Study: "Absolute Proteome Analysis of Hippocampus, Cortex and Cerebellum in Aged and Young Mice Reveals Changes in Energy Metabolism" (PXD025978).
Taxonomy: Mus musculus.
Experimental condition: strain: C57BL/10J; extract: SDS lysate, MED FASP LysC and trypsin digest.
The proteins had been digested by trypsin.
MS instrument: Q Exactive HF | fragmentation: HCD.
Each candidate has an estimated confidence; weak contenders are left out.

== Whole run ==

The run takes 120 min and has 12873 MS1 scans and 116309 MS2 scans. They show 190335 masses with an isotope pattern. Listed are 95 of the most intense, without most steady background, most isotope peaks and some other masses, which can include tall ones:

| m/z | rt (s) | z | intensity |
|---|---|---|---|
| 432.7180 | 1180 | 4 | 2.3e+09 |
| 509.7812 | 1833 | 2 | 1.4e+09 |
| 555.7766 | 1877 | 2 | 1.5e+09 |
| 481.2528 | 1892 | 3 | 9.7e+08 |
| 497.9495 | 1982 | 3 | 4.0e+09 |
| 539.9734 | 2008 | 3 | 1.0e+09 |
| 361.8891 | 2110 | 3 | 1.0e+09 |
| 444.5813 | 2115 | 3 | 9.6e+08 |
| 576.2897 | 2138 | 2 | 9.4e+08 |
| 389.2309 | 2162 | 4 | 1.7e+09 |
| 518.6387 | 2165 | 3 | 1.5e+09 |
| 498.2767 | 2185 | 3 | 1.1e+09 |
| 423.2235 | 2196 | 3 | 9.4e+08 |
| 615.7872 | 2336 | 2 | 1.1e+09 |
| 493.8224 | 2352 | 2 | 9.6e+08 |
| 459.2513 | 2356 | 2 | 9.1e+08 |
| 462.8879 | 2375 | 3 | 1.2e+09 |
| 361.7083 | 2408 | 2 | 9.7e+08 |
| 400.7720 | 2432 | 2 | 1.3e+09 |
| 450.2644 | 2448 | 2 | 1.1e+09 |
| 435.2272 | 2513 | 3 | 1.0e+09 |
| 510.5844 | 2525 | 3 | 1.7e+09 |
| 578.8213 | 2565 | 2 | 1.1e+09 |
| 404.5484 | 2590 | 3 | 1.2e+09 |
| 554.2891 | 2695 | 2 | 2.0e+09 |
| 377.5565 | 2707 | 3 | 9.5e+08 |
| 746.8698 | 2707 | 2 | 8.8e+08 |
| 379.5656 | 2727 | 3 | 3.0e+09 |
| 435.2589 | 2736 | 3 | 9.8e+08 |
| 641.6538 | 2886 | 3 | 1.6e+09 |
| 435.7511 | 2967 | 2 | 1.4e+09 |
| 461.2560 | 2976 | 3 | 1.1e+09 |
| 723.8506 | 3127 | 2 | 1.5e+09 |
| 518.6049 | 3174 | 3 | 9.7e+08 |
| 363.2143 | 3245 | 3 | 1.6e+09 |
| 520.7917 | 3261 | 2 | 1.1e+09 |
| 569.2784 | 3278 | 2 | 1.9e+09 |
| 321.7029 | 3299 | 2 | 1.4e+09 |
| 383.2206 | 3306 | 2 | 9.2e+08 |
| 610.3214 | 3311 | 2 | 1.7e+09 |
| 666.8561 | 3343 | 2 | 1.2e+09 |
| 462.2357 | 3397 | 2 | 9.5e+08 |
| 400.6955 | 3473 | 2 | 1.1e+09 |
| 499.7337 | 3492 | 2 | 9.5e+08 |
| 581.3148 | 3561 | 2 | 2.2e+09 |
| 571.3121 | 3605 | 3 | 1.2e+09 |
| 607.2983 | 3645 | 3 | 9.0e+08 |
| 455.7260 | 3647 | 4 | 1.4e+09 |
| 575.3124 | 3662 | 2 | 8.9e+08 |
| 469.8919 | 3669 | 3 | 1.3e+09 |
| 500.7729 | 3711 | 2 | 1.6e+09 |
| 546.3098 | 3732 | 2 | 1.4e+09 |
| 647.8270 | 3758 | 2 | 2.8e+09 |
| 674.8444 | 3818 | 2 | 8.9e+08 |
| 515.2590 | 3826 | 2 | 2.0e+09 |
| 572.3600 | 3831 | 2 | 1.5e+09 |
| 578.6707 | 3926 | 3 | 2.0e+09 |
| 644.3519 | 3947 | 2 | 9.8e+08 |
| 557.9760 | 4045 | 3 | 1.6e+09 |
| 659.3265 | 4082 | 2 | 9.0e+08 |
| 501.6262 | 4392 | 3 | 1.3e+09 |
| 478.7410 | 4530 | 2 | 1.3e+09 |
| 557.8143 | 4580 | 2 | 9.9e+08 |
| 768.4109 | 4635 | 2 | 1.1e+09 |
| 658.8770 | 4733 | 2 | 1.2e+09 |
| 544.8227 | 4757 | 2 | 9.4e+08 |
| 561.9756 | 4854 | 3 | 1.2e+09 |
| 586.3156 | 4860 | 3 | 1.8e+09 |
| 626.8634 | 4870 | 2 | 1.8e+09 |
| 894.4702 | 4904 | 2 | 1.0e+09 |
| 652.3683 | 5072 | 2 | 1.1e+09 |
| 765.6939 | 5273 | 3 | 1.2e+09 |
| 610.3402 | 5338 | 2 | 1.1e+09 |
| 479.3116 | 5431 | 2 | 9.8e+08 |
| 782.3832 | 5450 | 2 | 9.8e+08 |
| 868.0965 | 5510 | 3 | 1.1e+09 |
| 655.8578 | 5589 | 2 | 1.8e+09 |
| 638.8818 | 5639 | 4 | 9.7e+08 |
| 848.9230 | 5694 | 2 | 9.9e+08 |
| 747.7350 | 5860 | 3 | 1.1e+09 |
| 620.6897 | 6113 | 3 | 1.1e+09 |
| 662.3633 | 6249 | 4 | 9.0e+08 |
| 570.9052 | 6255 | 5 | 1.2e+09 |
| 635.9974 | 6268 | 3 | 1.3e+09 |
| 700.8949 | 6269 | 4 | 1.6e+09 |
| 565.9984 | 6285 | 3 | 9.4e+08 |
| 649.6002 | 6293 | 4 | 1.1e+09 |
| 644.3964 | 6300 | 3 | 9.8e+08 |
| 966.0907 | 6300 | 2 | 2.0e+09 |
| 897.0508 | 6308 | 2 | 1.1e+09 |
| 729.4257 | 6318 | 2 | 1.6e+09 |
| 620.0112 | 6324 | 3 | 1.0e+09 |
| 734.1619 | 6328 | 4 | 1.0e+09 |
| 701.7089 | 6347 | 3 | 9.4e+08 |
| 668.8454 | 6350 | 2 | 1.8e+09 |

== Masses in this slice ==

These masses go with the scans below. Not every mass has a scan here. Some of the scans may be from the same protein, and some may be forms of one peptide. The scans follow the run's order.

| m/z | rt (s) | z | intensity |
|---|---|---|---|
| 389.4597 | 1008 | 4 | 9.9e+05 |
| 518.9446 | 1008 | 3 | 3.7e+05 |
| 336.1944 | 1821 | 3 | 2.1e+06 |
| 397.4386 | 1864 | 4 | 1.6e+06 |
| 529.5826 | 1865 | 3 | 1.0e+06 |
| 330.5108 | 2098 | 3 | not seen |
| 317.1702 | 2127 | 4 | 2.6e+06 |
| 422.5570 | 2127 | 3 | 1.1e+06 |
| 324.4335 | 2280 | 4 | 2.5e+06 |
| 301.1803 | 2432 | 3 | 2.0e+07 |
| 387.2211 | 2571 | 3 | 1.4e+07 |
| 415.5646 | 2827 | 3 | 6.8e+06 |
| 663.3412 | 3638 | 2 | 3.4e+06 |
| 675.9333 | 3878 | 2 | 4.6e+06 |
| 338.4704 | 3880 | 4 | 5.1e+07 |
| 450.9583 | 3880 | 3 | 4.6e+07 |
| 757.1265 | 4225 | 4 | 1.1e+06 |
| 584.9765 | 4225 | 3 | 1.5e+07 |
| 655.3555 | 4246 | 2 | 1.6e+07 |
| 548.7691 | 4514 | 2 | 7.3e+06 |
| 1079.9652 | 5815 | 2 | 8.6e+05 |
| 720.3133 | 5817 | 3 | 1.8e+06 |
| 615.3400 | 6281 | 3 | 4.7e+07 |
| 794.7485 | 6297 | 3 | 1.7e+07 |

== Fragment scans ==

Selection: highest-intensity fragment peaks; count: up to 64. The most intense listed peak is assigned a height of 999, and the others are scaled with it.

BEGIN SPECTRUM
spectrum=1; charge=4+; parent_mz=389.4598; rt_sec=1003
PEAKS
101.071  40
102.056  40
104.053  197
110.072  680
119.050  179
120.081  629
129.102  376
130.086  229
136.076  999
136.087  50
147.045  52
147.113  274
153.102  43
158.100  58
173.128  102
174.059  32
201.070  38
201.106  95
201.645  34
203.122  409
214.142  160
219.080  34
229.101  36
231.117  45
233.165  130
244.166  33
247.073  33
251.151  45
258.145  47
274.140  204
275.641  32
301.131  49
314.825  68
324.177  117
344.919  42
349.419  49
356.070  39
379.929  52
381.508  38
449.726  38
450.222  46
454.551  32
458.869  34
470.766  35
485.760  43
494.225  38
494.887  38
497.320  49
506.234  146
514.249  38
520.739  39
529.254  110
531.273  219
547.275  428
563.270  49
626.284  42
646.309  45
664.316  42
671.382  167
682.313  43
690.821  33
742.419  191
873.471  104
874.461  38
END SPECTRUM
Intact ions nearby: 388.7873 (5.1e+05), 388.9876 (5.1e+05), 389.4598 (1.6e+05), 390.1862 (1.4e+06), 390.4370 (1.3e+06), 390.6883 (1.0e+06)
Marked peaks:
- 147.11: y(1) +K
- 244.17: y(2) +P
- 497.32: y(4) +PR
- 671.38: y(6) +SS
- 742.42: y(7) +A
- 485.76: y(9)++ +PM
- 324.18: y(9)+++
- 129.10: y(1)-H2O
- 130.09: y(1)-NH3
- 101.07: imm(Q)
- 104.05: imm(M)
ID: AQRQTPMASSPRPK
Confidence in the match: secure
Alternative assignments: none close

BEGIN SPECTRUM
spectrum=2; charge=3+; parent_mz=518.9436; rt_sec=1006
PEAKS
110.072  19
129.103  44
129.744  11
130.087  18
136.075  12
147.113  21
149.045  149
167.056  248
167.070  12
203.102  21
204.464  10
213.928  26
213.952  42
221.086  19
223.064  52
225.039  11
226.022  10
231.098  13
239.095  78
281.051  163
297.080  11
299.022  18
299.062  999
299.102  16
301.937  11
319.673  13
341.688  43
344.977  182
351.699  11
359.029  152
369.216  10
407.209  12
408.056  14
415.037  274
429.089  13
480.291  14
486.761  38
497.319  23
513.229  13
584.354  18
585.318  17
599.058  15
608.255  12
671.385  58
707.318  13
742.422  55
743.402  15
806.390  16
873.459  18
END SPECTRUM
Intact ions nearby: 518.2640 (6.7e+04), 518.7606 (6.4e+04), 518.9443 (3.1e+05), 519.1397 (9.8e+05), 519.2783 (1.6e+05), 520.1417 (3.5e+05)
Same neutral mass as scan 1, at another charge and at about the same time. Shared peaks include that scan's y(1), y(4), y(6) and y(7).
Marked peaks:
- 147.11: y(1) +K
- 497.32: y(4) +PRP
- 584.35: y(5) +S
- 671.39: y(6) +S
- 742.42: y(7) +A
- 873.46: y(8) +M
- 585.32: b(5)
- 341.69: b(6)++ +P
- 407.21: b(7)++ +M
- 129.10: y(1)-H2O
- 130.09: y(1)-NH3
- 480.29: y(4)-NH3
ID: AQRQTPMASSPRPK
Confidence in the match: probable
Alternative assignments: none close

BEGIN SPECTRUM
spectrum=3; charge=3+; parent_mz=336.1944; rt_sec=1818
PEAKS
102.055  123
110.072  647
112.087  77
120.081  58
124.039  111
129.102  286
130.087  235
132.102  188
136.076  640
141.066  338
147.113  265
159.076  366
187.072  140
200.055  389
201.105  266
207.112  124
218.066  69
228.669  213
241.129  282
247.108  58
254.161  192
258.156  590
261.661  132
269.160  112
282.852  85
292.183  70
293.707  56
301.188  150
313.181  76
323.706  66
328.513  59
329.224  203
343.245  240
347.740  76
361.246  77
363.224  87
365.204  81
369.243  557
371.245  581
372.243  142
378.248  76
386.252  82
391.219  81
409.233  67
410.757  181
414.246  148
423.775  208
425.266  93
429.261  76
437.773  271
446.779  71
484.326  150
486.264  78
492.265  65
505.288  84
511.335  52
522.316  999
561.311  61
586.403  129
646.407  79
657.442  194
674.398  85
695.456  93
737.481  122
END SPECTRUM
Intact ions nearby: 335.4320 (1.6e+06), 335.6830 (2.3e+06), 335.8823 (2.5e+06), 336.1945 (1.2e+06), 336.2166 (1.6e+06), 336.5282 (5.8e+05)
Marked peaks:
- 147.11: y(1) +K
- 586.40: y(5)
- 293.71: y(5)++
- 657.44: y(6) +A
- 329.22: y(6)++
- 410.76: y(7)++ +Y
- 187.07: b(2) +GE
- 129.10: y(1)-H2O
- 130.09: y(1)-NH3
- 159.08: a(2)
- 102.06: imm(E)
- 112.09: imm(R-NH3)
- 136.08: imm(Y)
ID: GEYAVRAIK
Confidence in the match: secure
Alternative assignments: none close

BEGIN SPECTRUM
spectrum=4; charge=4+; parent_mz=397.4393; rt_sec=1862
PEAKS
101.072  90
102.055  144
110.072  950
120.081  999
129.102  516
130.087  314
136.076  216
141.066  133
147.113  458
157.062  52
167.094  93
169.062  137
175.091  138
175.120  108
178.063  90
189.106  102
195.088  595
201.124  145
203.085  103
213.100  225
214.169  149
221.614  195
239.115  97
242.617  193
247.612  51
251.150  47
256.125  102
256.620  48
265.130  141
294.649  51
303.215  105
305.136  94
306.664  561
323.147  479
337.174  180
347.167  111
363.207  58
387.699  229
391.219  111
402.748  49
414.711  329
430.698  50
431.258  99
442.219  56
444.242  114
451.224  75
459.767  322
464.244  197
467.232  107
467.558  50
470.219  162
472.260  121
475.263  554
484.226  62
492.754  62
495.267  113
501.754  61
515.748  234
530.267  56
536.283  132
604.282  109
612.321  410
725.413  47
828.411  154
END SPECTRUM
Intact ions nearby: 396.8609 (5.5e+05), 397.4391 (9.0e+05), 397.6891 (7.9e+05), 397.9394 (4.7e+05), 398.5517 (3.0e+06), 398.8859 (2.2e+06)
Marked peaks:
- 147.11: y(1) +K
- 303.22: y(2) +R
- 475.26: y(4) +GD
- 612.32: y(5) +H
- 306.66: y(5)++
- 363.21: y(6)++ +L
- 828.41: y(7) +C
- 414.71: y(7)++
- 464.24: y(8)++ +V
- 515.75: y(9)++ +C
- 195.09: b(2) +GH
- 323.15: b(3) +Q
- 470.22: b(4) +F
- 129.10: y(1)-H2O
- 130.09: y(1)-NH3
- 305.14: b(3)-H2O
- 167.09: a(2)
- 442.22: a(4)
- 175.09: int(CV-CO)
- 203.09: int(CV)
- 251.15: int(LH)
- 101.07: imm(Q)
- 110.07: imm(H)
- 120.08: imm(F)
ID: GHQFSCVCLHGDRK
Confidence in the match: secure
Alternative assignments: none close

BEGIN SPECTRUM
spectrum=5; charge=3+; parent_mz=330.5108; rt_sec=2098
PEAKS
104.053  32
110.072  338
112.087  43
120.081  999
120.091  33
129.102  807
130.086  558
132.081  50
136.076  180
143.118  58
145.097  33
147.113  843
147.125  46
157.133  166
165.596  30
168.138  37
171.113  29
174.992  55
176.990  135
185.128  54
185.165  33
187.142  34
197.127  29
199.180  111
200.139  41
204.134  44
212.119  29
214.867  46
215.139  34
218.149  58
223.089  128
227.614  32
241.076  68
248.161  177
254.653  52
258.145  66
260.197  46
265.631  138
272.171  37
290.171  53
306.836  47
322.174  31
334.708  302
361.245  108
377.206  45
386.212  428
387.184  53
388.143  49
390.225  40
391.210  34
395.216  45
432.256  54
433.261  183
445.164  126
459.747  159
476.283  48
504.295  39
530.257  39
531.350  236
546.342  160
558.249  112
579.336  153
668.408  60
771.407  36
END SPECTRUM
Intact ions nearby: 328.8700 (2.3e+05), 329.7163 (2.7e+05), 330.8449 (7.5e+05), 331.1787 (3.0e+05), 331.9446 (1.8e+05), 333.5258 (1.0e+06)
Marked peaks: none
ID: none found

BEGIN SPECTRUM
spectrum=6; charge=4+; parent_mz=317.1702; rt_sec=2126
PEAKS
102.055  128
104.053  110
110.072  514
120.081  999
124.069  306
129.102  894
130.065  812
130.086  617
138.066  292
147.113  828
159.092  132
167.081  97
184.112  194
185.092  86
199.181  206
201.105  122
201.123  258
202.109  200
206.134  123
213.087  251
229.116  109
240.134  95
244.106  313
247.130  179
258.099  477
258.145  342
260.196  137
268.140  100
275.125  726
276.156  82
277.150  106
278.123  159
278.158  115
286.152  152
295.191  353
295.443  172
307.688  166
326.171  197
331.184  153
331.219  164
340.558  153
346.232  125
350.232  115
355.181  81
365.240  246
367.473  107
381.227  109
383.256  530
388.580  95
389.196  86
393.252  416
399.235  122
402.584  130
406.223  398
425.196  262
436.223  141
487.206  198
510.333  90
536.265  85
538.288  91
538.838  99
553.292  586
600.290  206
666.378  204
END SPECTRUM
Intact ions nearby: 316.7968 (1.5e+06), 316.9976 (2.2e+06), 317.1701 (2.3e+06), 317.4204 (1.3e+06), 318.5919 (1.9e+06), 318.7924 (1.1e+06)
Marked peaks:
- 147.11: y(1) +K
- 406.22: y(3) +CR
- 553.29: y(4) +F
- 277.15: y(4)++
- 666.38: y(5) +I
- 331.18: y(8)+++ +PDL
- 275.13: b(2) +HH
- 138.07: b(2)++
- 487.21: b(4) +PD
- 244.11: b(4)++
- 600.29: b(5) +L
- 129.10: y(1)-H2O
- 130.09: y(1)-NH3
- 389.20: y(3)-NH3
- 536.27: y(4)-NH3
- 247.13: a(2)
- 185.09: int(PD-CO)
- 201.12: int(DL-CO)
- 213.09: int(PD)
- 229.12: int(DL)
- 326.17: int(PDL)
- 110.07: imm(H)
- 120.08: imm(F)
ID: HHPDLIFCRK
Confidence in the match: secure
Alternative assignments: none close

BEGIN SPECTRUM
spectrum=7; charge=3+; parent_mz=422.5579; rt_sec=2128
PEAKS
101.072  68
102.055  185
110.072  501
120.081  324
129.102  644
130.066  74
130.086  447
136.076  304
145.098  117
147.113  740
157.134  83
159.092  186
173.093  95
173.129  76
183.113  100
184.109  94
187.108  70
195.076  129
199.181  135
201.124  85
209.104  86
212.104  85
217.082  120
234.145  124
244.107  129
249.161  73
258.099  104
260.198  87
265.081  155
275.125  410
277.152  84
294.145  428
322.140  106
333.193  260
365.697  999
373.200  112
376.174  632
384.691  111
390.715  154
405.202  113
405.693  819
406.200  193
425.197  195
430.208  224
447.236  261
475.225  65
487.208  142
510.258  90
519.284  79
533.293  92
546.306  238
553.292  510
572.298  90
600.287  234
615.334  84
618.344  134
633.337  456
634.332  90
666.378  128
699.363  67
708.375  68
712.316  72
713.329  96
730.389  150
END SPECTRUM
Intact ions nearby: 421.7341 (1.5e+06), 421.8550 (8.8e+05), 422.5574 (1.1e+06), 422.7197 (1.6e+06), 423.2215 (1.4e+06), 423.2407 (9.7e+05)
Same neutral mass as scan 6, at another charge and at about the same time. Shared peaks include scan 6's b(2), b(4), b(4)++, b(5), y(1), y(4), y(4)++ and y(5).
Marked peaks:
- 147.11: y(1) +K
- 553.29: y(4) +FCR
- 277.15: y(4)++
- 666.38: y(5) +I
- 275.13: b(2) +HH
- 487.21: b(4) +PD
- 244.11: b(4)++
- 600.29: b(5) +L
- 129.10: y(1)-H2O
- 130.09: y(1)-NH3
- 572.30: a(5)
- 633.34: p++
- 110.07: imm(H)
- 120.08: imm(F)
ID: HHPDLIFCRK
Confidence in the match: secure
Alternative assignments: none close

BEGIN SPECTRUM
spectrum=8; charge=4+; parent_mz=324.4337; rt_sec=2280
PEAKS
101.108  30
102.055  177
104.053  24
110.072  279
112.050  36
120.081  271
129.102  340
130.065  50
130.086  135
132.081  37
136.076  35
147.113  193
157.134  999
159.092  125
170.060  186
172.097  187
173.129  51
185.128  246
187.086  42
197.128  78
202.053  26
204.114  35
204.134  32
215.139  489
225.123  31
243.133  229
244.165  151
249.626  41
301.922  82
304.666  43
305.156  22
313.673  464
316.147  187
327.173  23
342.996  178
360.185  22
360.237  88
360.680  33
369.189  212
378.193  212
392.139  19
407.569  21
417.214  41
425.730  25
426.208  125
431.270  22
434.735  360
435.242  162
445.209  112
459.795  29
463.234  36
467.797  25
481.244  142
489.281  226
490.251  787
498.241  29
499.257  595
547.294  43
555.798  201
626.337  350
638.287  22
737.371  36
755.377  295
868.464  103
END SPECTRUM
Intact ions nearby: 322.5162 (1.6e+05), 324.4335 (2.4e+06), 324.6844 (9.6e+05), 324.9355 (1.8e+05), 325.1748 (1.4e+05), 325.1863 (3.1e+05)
Marked peaks:
- 147.11: y(1) +K
- 204.13: y(2) +G
- 360.24: y(3) +R
- 489.28: y(4) +E
- 626.34: y(5) +H
- 313.67: y(5)++
- 755.38: y(6) +E
- 378.19: y(6)++
- 868.46: y(7) +L
- 434.74: y(7)++
- 499.26: y(8)++ +E
- 555.80: y(9)++ +L
- 185.13: b(2) +LA
- 129.10: y(1)-H2O
- 130.09: y(1)-NH3
- 304.67: y(5)-H2O++
- 305.16: y(5)-NH3++
- 737.37: y(6)-H2O
- 369.19: y(6)-H2O++
- 425.73: y(7)-H2O++
- 490.25: y(8)-H2O++
- 547.29: y(9)-NH3++
- 157.13: a(2)
- 215.14: int(LE-CO)
- 225.12: int(LE-H2O)
- 243.13: int(LE)
- 101.11: imm(K)
- 102.06: imm(E)
- 110.07: imm(H)
ID: LALELEHERGK
Confidence in the match: secure
Alternative assignments: none close

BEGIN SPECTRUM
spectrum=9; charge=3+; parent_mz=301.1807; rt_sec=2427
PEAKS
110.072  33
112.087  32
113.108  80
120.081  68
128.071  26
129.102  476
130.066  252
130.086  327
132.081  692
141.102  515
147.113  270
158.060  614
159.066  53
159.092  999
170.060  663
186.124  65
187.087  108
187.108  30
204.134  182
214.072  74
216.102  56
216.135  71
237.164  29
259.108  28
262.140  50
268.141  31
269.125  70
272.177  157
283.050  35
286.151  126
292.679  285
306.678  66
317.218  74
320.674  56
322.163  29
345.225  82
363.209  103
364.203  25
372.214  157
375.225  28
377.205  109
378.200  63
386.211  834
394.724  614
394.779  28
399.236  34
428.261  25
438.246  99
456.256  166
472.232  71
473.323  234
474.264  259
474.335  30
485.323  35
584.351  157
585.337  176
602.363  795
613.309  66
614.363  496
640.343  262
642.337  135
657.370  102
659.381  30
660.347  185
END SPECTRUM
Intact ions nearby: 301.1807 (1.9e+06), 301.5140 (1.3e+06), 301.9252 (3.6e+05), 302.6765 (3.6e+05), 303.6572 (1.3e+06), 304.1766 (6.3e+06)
Marked peaks:
- 147.11: y(1) +K
- 204.13: y(2) +G
- 317.22: y(3) +L
- 473.32: y(4) +R
- 237.16: y(4)++
- 602.36: y(5) +E
- 394.72: y(6)++ +W
- 129.10: y(1)-H2O
- 130.09: y(1)-NH3
- 186.12: y(2)-H2O
- 187.11: y(2)-NH3
- 584.35: y(5)-H2O
- 585.34: y(5)-NH3
- 292.68: y(5)-H2O++
- 386.21: y(6)-NH3++
- 272.18: a(2)
- 268.14: int(ER-H2O)
- 286.15: int(ER)
- 399.24: int(ERL)
- 456.26: int(ERLG)
- 472.23: int(WER)
- 112.09: imm(R-NH3)
- 159.09: imm(W)
ID: LWERLGK
Confidence in the match: secure
Alternative assignments: none close

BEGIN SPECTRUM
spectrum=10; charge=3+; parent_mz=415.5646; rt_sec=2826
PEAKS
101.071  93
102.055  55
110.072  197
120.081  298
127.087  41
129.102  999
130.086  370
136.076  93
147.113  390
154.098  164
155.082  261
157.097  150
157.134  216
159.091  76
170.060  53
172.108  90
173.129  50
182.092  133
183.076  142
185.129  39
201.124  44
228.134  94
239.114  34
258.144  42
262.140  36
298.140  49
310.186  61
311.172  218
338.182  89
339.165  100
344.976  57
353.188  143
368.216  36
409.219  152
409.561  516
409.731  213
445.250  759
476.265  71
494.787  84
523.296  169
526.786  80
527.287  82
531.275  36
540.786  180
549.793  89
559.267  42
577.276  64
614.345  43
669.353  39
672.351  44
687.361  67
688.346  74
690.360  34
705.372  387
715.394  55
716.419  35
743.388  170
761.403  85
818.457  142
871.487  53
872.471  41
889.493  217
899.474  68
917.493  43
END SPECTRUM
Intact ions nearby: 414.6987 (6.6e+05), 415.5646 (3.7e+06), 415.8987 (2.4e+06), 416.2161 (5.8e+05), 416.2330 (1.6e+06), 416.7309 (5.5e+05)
Marked peaks:
- 147.11: y(1) +K
- 705.37: y(6)
- 353.19: y(6)++
- 818.46: y(7) +I
- 409.73: y(7)++
- 889.49: y(8) +A
- 445.25: y(8)++
- 494.79: y(9)++ +V
- 523.30: y(10)++ +G
- 549.79: b(11)++
- 129.10: y(1)-H2O
- 130.09: y(1)-NH3
- 258.14: y(2)-H2O
- 687.36: y(6)-H2O
- 688.35: y(6)-NH3
- 871.49: y(8)-H2O
- 872.47: y(8)-NH3
- 182.09: b(2)-H2O
- 183.08: b(2)-NH3
- 239.11: b(3)-H2O
- 338.18: b(4)-H2O
- 339.17: b(4)-NH3
- 409.22: b(5)-H2O
- 368.22: b(8)-H2O++
- 476.27: b(10)-H2O++
- 540.79: b(11)-H2O++
- 101.07: a(1)
- 172.11: a(2)
- 409.56: p-H2O+++
- 157.10: int(GV)
- 157.13: int(AI-CO)
- 185.13: int(AI)
- 228.13: int(AGV)
- 102.06: imm(E)
ID: QAGVAIGRLCEK
Confidence in the match: secure
Alternative assignments: none close

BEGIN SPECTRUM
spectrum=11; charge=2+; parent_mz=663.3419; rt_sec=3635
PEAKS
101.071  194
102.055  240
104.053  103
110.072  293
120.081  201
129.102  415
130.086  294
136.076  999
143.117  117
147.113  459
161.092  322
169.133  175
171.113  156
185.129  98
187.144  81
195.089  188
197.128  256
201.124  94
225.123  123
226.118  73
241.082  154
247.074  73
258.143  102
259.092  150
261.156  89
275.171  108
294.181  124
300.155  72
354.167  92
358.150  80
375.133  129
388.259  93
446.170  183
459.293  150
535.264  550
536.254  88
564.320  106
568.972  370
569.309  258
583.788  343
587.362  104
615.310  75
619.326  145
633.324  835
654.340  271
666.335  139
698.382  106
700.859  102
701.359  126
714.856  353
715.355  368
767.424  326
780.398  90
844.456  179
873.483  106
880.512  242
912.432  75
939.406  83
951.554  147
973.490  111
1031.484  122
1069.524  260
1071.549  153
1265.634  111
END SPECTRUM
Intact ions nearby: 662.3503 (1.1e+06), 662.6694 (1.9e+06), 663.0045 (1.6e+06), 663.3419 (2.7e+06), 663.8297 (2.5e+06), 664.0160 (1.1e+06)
Marked peaks:
- 147.11: y(1) +K
- 654.34: y(5)
- 767.42: y(6) +I
- 880.51: y(7) +I
- 951.55: y(8) +A
- 247.07: b(2) +MD
- 375.13: b(3) +Q
- 446.17: b(4) +A
- 129.10: y(1)-H2O
- 130.09: y(1)-NH3
- 101.07: imm(Q)
- 104.05: imm(M)
- 120.08: imm(F)
ID: MDQAIIFCRTK
Confidence in the match: secure
Alternative assignments: none close

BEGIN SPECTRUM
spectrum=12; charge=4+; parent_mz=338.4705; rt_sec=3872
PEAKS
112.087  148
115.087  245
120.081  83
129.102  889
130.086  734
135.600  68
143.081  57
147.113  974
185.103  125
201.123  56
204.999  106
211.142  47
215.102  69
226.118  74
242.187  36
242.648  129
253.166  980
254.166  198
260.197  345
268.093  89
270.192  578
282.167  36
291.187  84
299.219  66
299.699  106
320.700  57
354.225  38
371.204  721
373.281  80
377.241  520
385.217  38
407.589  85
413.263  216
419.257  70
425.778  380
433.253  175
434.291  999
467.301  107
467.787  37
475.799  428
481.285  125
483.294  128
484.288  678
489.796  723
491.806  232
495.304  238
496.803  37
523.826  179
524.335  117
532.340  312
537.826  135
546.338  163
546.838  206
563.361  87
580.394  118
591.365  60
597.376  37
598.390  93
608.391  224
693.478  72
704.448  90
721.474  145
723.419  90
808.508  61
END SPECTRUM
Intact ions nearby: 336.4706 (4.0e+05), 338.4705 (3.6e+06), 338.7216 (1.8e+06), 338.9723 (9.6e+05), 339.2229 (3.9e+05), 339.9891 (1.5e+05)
Marked peaks:
- 147.11: y(1) +K
- 260.20: y(2) +L
- 373.28: y(3) +L
- 598.39: y(5) +PQ
- 299.70: y(5)++
- 434.29: y(7)++ +IR
- 491.81: y(8)++ +D
- 413.26: y(10)+++ +RV
- 270.19: b(2) +LR
- 135.60: b(2)++
- 484.29: b(4) +VD
- 242.65: b(4)++
- 597.38: b(5) +I
- 377.24: b(6)++ +R
- 489.80: b(8)++ +PQ
- 546.34: b(9)++ +L
- 129.10: y(1)-H2O
- 130.09: y(1)-NH3
- 242.19: y(2)-H2O
- 291.19: y(5)-NH3++
- 425.78: y(7)-NH3++
- 483.29: y(8)-NH3++
- 532.34: y(9)-H2O++
- 253.17: b(2)-NH3
- 481.29: b(8)-NH3++
- 537.83: b(9)-NH3++
- 215.10: int(VD)
- 226.12: int(PQ)
- 371.20: int(RVD)
- 385.22: int(DIR)
- 495.30: int(IRPQ)
- 112.09: imm(R-NH3)
- 546.84: b(9)++ isotope
ID: LRVDIRPQLLK
Confidence in the match: secure
Alternative assignments: none close

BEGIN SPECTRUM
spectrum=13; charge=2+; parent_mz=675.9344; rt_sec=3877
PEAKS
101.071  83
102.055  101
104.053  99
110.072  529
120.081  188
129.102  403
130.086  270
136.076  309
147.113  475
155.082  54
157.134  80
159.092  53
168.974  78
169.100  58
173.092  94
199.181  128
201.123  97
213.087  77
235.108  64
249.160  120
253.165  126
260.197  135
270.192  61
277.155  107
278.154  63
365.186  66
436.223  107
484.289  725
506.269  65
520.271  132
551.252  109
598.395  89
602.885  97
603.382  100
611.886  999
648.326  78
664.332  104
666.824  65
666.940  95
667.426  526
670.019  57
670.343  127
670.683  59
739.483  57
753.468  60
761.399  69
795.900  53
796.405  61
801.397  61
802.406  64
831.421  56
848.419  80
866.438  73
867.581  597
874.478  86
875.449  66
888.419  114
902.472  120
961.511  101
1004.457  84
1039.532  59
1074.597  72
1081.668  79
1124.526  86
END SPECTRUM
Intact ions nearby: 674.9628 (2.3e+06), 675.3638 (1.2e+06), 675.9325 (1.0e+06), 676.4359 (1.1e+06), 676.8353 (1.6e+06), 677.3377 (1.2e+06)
The same neutral mass as scan 12, in a different charge state and at about the same time. Shared peaks include that scan's b(2), b(4), y(1), y(2) and y(5).
Marked peaks:
- 147.11: y(1) +K
- 260.20: y(2) +L
- 598.40: y(5) +PQL
- 867.58: y(7) +IR
- 1081.67: y(9) +VD
- 270.19: b(2) +LR
- 484.29: b(4) +VD
- 753.47: b(6) +IR
- 602.89: b(10)++
- 129.10: y(1)-H2O
- 130.09: y(1)-NH3
- 253.17: b(2)-NH3
- 666.94: p-H2O++
- 667.43: p-NH3++
- 101.07: imm(Q)
- 603.38: b(10)++ isotope
ID: LRVDIRPQLLK
Confidence in the match: secure
Alternative assignments: none close

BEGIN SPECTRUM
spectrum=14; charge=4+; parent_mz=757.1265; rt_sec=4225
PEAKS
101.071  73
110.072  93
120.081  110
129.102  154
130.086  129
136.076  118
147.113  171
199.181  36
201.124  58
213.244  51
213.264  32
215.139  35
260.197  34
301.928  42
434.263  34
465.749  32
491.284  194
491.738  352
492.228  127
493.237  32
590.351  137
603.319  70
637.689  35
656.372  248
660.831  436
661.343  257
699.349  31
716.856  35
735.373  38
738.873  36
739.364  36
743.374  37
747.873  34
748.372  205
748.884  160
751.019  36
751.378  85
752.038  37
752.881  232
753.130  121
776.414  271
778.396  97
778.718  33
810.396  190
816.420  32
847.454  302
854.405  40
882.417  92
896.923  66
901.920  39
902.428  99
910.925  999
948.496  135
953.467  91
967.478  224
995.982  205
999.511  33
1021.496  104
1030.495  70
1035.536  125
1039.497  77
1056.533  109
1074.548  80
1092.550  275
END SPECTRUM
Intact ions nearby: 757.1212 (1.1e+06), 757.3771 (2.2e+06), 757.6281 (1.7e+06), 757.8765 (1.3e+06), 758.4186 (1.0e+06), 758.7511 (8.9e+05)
Marked peaks:
- 147.11: y(1) +K
- 260.20: y(2) +L
- 434.26: y(4) +SS
- 491.28: y(5) +G
- 590.35: y(6) +V
- 776.41: y(8) +DA
- 847.45: y(9) +A
- 948.50: y(10) +T
- 1035.54: y(11) +S
- 1092.55: y(12) +G
- 656.37: b(6)
- 603.32: b(10)++
- 660.83: b(11)++ +D
- 752.88: b(13)++ +PS
- 810.40: b(14)++ +D
- 882.42: b(16)++ +SG
- 910.93: b(17)++ +G
- 967.48: b(18)++ +L
- 995.98: b(19)++ +G
- 1039.50: b(20)++ +S
- 129.10: y(1)-H2O
- 130.09: y(1)-NH3
- 465.75: y(10)-H2O++
- 1074.55: y(12)-H2O
- 901.92: b(17)-H2O++
- 1030.50: b(20)-H2O++
- 201.12: int(SL)
- 136.08: imm(Y)
ID: IRSLADYRTEDPSDSGGLGSTADAVGSSLK
Confidence in the match: secure
Alternative assignments: none close

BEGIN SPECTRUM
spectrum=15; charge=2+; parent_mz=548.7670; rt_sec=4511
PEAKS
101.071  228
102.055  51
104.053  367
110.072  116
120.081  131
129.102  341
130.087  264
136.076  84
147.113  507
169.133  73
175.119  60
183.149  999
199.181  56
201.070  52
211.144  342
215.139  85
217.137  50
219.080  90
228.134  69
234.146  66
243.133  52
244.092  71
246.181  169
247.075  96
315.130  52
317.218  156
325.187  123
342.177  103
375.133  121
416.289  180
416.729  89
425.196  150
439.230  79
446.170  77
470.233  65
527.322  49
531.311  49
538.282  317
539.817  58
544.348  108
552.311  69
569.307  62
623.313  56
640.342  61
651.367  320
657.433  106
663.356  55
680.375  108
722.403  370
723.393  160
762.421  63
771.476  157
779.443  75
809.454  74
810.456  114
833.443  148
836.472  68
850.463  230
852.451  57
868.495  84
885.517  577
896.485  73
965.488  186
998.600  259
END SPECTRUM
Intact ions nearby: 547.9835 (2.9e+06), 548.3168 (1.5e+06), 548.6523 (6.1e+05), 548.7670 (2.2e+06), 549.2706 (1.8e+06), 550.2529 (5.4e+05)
Against scan 11, this peptide measures about 229.15 Da lighter. Recurring here: scan 11's b(2), b(3) and b(4). Moved by the same mass: scan 11's y(5) to 425.20 (y(3) here), y(6) to 538.28 (y(4) here), y(7) to 651.37 (y(5) here), y(8) to 722.40 (y(6) here).
Marked peaks:
- 175.12: y(1) +R
- 425.20: y(3) +FC
- 538.28: y(4) +I
- 651.37: y(5) +I
- 722.40: y(6) +A
- 850.46: y(7) +Q
- 965.49: y(8) +D
- 247.08: b(2) +MD
- 375.13: b(3) +Q
- 446.17: b(4) +A
- 219.08: a(2)
- 315.13: int(DQA)
- 101.07: imm(Q)
- 104.05: imm(M)
- 120.08: imm(F)
ID: MDQAIIFCR
Confidence in the match: secure
Alternative assignments: none close

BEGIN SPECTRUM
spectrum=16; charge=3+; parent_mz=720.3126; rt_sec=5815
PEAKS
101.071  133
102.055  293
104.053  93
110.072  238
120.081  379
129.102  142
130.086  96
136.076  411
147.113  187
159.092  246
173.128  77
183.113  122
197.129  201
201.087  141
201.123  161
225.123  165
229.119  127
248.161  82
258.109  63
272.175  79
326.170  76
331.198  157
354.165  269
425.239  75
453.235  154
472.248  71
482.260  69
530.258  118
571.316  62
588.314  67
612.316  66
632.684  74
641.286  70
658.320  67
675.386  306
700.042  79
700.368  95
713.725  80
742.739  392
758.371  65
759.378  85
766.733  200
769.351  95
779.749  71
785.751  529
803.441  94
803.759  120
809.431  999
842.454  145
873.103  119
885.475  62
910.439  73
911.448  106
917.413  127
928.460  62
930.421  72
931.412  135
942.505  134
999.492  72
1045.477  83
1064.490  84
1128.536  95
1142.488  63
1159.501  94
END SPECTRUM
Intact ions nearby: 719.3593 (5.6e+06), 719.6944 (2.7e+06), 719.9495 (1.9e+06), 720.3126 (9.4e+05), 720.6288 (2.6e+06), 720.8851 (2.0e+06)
Marked peaks:
- 147.11: y(1) +K
- 530.26: y(6)
- 658.32: y(7) +Q
- 917.41: y(9) +MQ
- 1064.49: y(10) +F
- 229.12: b(2) +ID
- 129.10: y(1)-H2O
- 130.09: y(1)-NH3
- 641.29: y(7)-NH3
- 769.35: y(8)-NH3
- 201.12: a(2)
- 101.07: imm(Q)
- 102.06: imm(E)
- 104.05: imm(M)
- 120.08: imm(F)
- 136.08: imm(Y)
ID: IDCDNLEQYFMQQGGGPDK with an M+1 precursor
Confidence in the match: favoured
Alternative assignments: IDCDN(+0.98)LEQYFMQQGGGPDK (outside chance)

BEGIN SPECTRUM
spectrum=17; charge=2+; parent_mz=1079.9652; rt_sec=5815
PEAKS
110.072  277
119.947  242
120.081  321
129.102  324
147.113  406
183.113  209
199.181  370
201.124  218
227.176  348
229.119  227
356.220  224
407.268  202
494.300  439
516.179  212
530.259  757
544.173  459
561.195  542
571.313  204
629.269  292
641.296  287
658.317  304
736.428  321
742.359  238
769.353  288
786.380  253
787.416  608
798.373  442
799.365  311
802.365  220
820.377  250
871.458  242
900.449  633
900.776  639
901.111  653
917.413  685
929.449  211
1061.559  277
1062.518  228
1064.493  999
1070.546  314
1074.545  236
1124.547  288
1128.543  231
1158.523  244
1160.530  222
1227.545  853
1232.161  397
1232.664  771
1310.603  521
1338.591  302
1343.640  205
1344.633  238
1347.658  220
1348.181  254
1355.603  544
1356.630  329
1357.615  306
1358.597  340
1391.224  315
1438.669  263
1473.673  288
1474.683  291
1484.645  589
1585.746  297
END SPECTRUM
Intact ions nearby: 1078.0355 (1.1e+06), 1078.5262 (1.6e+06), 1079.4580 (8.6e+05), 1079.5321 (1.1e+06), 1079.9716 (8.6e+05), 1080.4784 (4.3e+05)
Marked peaks:
- 147.11: y(1) +K
- 530.26: y(6)
- 658.32: y(7) +Q
- 786.38: y(8) +Q
- 917.41: y(9) +M
- 1064.49: y(10) +F
- 1227.55: y(11) +Y
- 1355.60: y(12) +Q
- 1484.65: y(13) +E
- 799.37: y(14)++ +L
- 229.12: b(2) +ID
- 561.20: b(5) +CDN
- 129.10: y(1)-H2O
- 641.30: y(7)-NH3
- 769.35: y(8)-NH3
- 1338.59: y(12)-NH3
- 544.17: b(5)-NH3
- 201.12: a(2)
- 120.08: imm(F)
ID: IDCDNLEQYFMQQGGGPDK with an M+1 precursor
Confidence in the match: secure
Alternative assignments: none close

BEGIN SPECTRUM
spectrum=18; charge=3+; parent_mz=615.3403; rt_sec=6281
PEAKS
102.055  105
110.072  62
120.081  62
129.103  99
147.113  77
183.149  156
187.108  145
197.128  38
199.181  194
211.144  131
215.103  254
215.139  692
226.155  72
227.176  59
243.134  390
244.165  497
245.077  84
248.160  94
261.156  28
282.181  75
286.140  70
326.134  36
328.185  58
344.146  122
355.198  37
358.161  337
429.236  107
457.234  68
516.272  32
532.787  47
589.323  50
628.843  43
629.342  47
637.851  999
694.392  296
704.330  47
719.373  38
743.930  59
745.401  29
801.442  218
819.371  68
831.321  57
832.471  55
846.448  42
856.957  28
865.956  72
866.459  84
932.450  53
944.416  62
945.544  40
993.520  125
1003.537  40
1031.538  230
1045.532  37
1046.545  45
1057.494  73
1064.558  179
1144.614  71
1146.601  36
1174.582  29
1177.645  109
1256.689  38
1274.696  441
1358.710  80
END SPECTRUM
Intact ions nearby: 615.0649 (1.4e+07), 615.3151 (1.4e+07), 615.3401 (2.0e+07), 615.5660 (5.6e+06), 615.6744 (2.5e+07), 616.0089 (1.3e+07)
Marked peaks:
- 147.11: y(1) +K
- 244.17: y(2) +P
- 187.11: y(3)++ +E
- 745.40: y(6) +RLC
- 846.45: y(7) +T
- 993.52: y(8) +F
- 1064.56: y(9) +A
- 532.79: y(9)++
- 1177.65: y(10) +L
- 589.32: y(10)++
- 1274.70: y(11) +P
- 637.85: y(11)++
- 694.39: y(12)++ +L
- 743.93: y(13)++ +V
- 801.44: y(14)++ +D
- 865.96: y(15)++ +E
- 243.13: b(2) +LE
- 358.16: b(3) +D
- 457.23: b(4) +V
- 129.10: y(1)-H2O
- 226.16: y(2)-H2O
- 355.20: y(3)-H2O
- 1046.55: y(9)-H2O
- 1256.69: y(11)-H2O
- 628.84: y(11)-H2O++
- 629.34: y(11)-NH3++
- 856.96: y(15)-H2O++
- 215.14: a(2)
- 429.24: a(4)
- 183.15: int(LP-CO)
- 211.14: int(LP)
- 215.10: int(DV)
- 245.08: int(ED)
- 282.18: int(PLA)
- 326.13: int(EDV-H2O)
- 328.19: int(DVL)
- 344.15: int(EDV)
- 102.06: imm(E)
- 120.08: imm(F)
- 866.46: y(15)++ isotope
ID: LEDVLPLAFTRLCEPK
Confidence in the match: secure
Alternative assignments: none close
Apparently also in the isolation window: LLFGHSTEGDILELIDGHFDTK (4+), giving b(2) 227.18, y(2) 248.16, y(8) 932.45, y(9) 1045.53, b(10) 1057.49, y(10) 1174.58

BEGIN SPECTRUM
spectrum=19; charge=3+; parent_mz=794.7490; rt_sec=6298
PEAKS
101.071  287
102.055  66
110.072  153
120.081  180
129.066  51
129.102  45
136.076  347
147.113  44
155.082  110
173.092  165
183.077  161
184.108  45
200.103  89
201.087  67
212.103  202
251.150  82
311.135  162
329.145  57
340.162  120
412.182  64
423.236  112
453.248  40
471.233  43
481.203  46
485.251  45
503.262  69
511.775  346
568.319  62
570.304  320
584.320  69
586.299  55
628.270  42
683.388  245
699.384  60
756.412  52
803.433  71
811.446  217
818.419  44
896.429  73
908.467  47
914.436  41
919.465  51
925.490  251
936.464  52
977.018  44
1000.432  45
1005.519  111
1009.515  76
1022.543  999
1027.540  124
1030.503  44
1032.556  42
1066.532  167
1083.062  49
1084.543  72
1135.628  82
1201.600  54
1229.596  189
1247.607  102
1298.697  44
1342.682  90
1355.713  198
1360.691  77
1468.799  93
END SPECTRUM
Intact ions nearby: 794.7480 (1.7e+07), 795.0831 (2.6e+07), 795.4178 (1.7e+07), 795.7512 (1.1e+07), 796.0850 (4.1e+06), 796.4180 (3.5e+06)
Marked peaks:
- 423.24: y(3) +RTF
- 570.30: y(4) +F
- 683.39: y(5) +L
- 811.45: y(6) +Q
- 925.49: y(7) +N
- 1022.54: y(8) +P
- 511.78: y(8)++
- 1135.63: y(9) +L
- 568.32: y(9)++
- 1298.70: y(10) +Y
- 1355.71: y(11) +G
- 1468.80: y(12) +L
- 803.43: y(13)++ +H
- 977.02: y(16)++ +SFL
- 201.09: b(2) +EA
- 329.15: b(3) +Q
- 914.44: b(8)
- 1084.54: b(10) +LG
- 1247.61: b(11) +Y
- 1360.69: b(12) +L
- 908.47: y(7)-NH3
- 1005.52: y(8)-NH3
- 503.26: y(8)-NH3++
- 1083.06: y(18)-NH3++
- 183.08: b(2)-H2O
- 311.14: b(3)-H2O
- 412.18: b(4)-H2O
- 896.43: b(8)-H2O
- 1009.52: b(9)-H2O
- 1066.53: b(10)-H2O
- 1229.60: b(11)-H2O
- 1342.68: b(12)-H2O
- 102.06: a(1)
- 173.09: a(2)
- 184.11: int(PN-CO)
- 200.10: int(AQ)
- 212.10: int(PN)
- 251.15: int(LH)
- 340.16: int(PNQ)
- 453.25: int(LPNQ)
- 471.23: int(HLGY)
- 485.25: int(SFLH)
- 756.41: int(PNQLFR)
- 101.07: imm(Q)
- 110.07: imm(H)
- 120.08: imm(F)
- 136.08: imm(Y)
ID: EAQTSFLHLGYLPNQLFRTF
Confidence in the match: secure
Alternative assignments: none close

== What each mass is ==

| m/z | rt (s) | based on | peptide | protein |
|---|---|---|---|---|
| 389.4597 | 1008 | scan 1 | AQRQTPMASSPRPK | Hp1bp3 |
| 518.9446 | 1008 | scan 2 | AQRQTPMASSPRPK | Hp1bp3 |
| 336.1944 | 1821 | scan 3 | GEYAVRAIK | Ddx1 |
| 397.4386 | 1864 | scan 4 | GHQFSCVCLHGDRK | Ddx1 |
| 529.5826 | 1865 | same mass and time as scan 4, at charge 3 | GHQFSCVCLHGDRK | Ddx1 |
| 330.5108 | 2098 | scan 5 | not assigned | - |
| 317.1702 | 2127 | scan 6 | HHPDLIFCRK | Phf5a |
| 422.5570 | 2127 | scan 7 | HHPDLIFCRK | Phf5a |
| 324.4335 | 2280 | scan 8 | LALELEHERGK | Golga3 |
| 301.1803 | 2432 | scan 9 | LWERLGK | Ddx1 |
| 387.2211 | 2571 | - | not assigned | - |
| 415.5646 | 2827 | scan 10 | QAGVAIGRLCEK | Phf5a |
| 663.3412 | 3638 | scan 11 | MDQAIIFCRTK | Ddx1 |
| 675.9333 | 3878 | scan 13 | LRVDIRPQLLK | Hp1bp3 |
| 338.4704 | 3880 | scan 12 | LRVDIRPQLLK | Hp1bp3 |
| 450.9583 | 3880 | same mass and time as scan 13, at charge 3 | LRVDIRPQLLK | Hp1bp3 |
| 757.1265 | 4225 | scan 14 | IRSLADYRTEDPSDSGGLGSTADAVGSSLK | Golga3 |
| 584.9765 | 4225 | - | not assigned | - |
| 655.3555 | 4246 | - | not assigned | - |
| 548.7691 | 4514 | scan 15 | MDQAIIFCR | Ddx1 |
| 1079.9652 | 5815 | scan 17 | IDCDNLEQYFMQQGGGPDK with an M+1 precursor | Ddx1 |
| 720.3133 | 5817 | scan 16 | IDCDNLEQYFMQQGGGPDK with an M+1 precursor (uncertain) | Ddx1 |
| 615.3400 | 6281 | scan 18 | LEDVLPLAFTRLCEPK | Hp1bp3 |
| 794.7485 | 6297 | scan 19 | EAQTSFLHLGYLPNQLFRTF | Ddx1 |

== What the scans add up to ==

- Scans 1, 2, 12, 13 and 18: 3 peptides of Heterochromatin protein 1-binding protein 3 (Hp1bp3, Q3TEA8). These scans cover residues 149-162, 259-274 and 292-302 of its 554 residues.
- Scans 3, 4, 9, 11, 15, 16, 17 and 19: 7 peptides of ATP-dependent RNA helicase DDX1 (Ddx1, Q91VR5). These scans cover residues 455-461, 494-502, 506-535, 537-550 and 721-740 of its 740 residues.
- Scans 6, 7 and 10: 2 peptides of PHD finger-like domain-containing protein 5A (Phf5a, P83870). These scans cover residues 4-25 of its 110 residues.
- Scans 8 and 14: 2 peptides of Golgin subfamily A member 3 (Golga3, P55937). These scans cover residues 243-272 and 1106-1116 of its 1487 residues.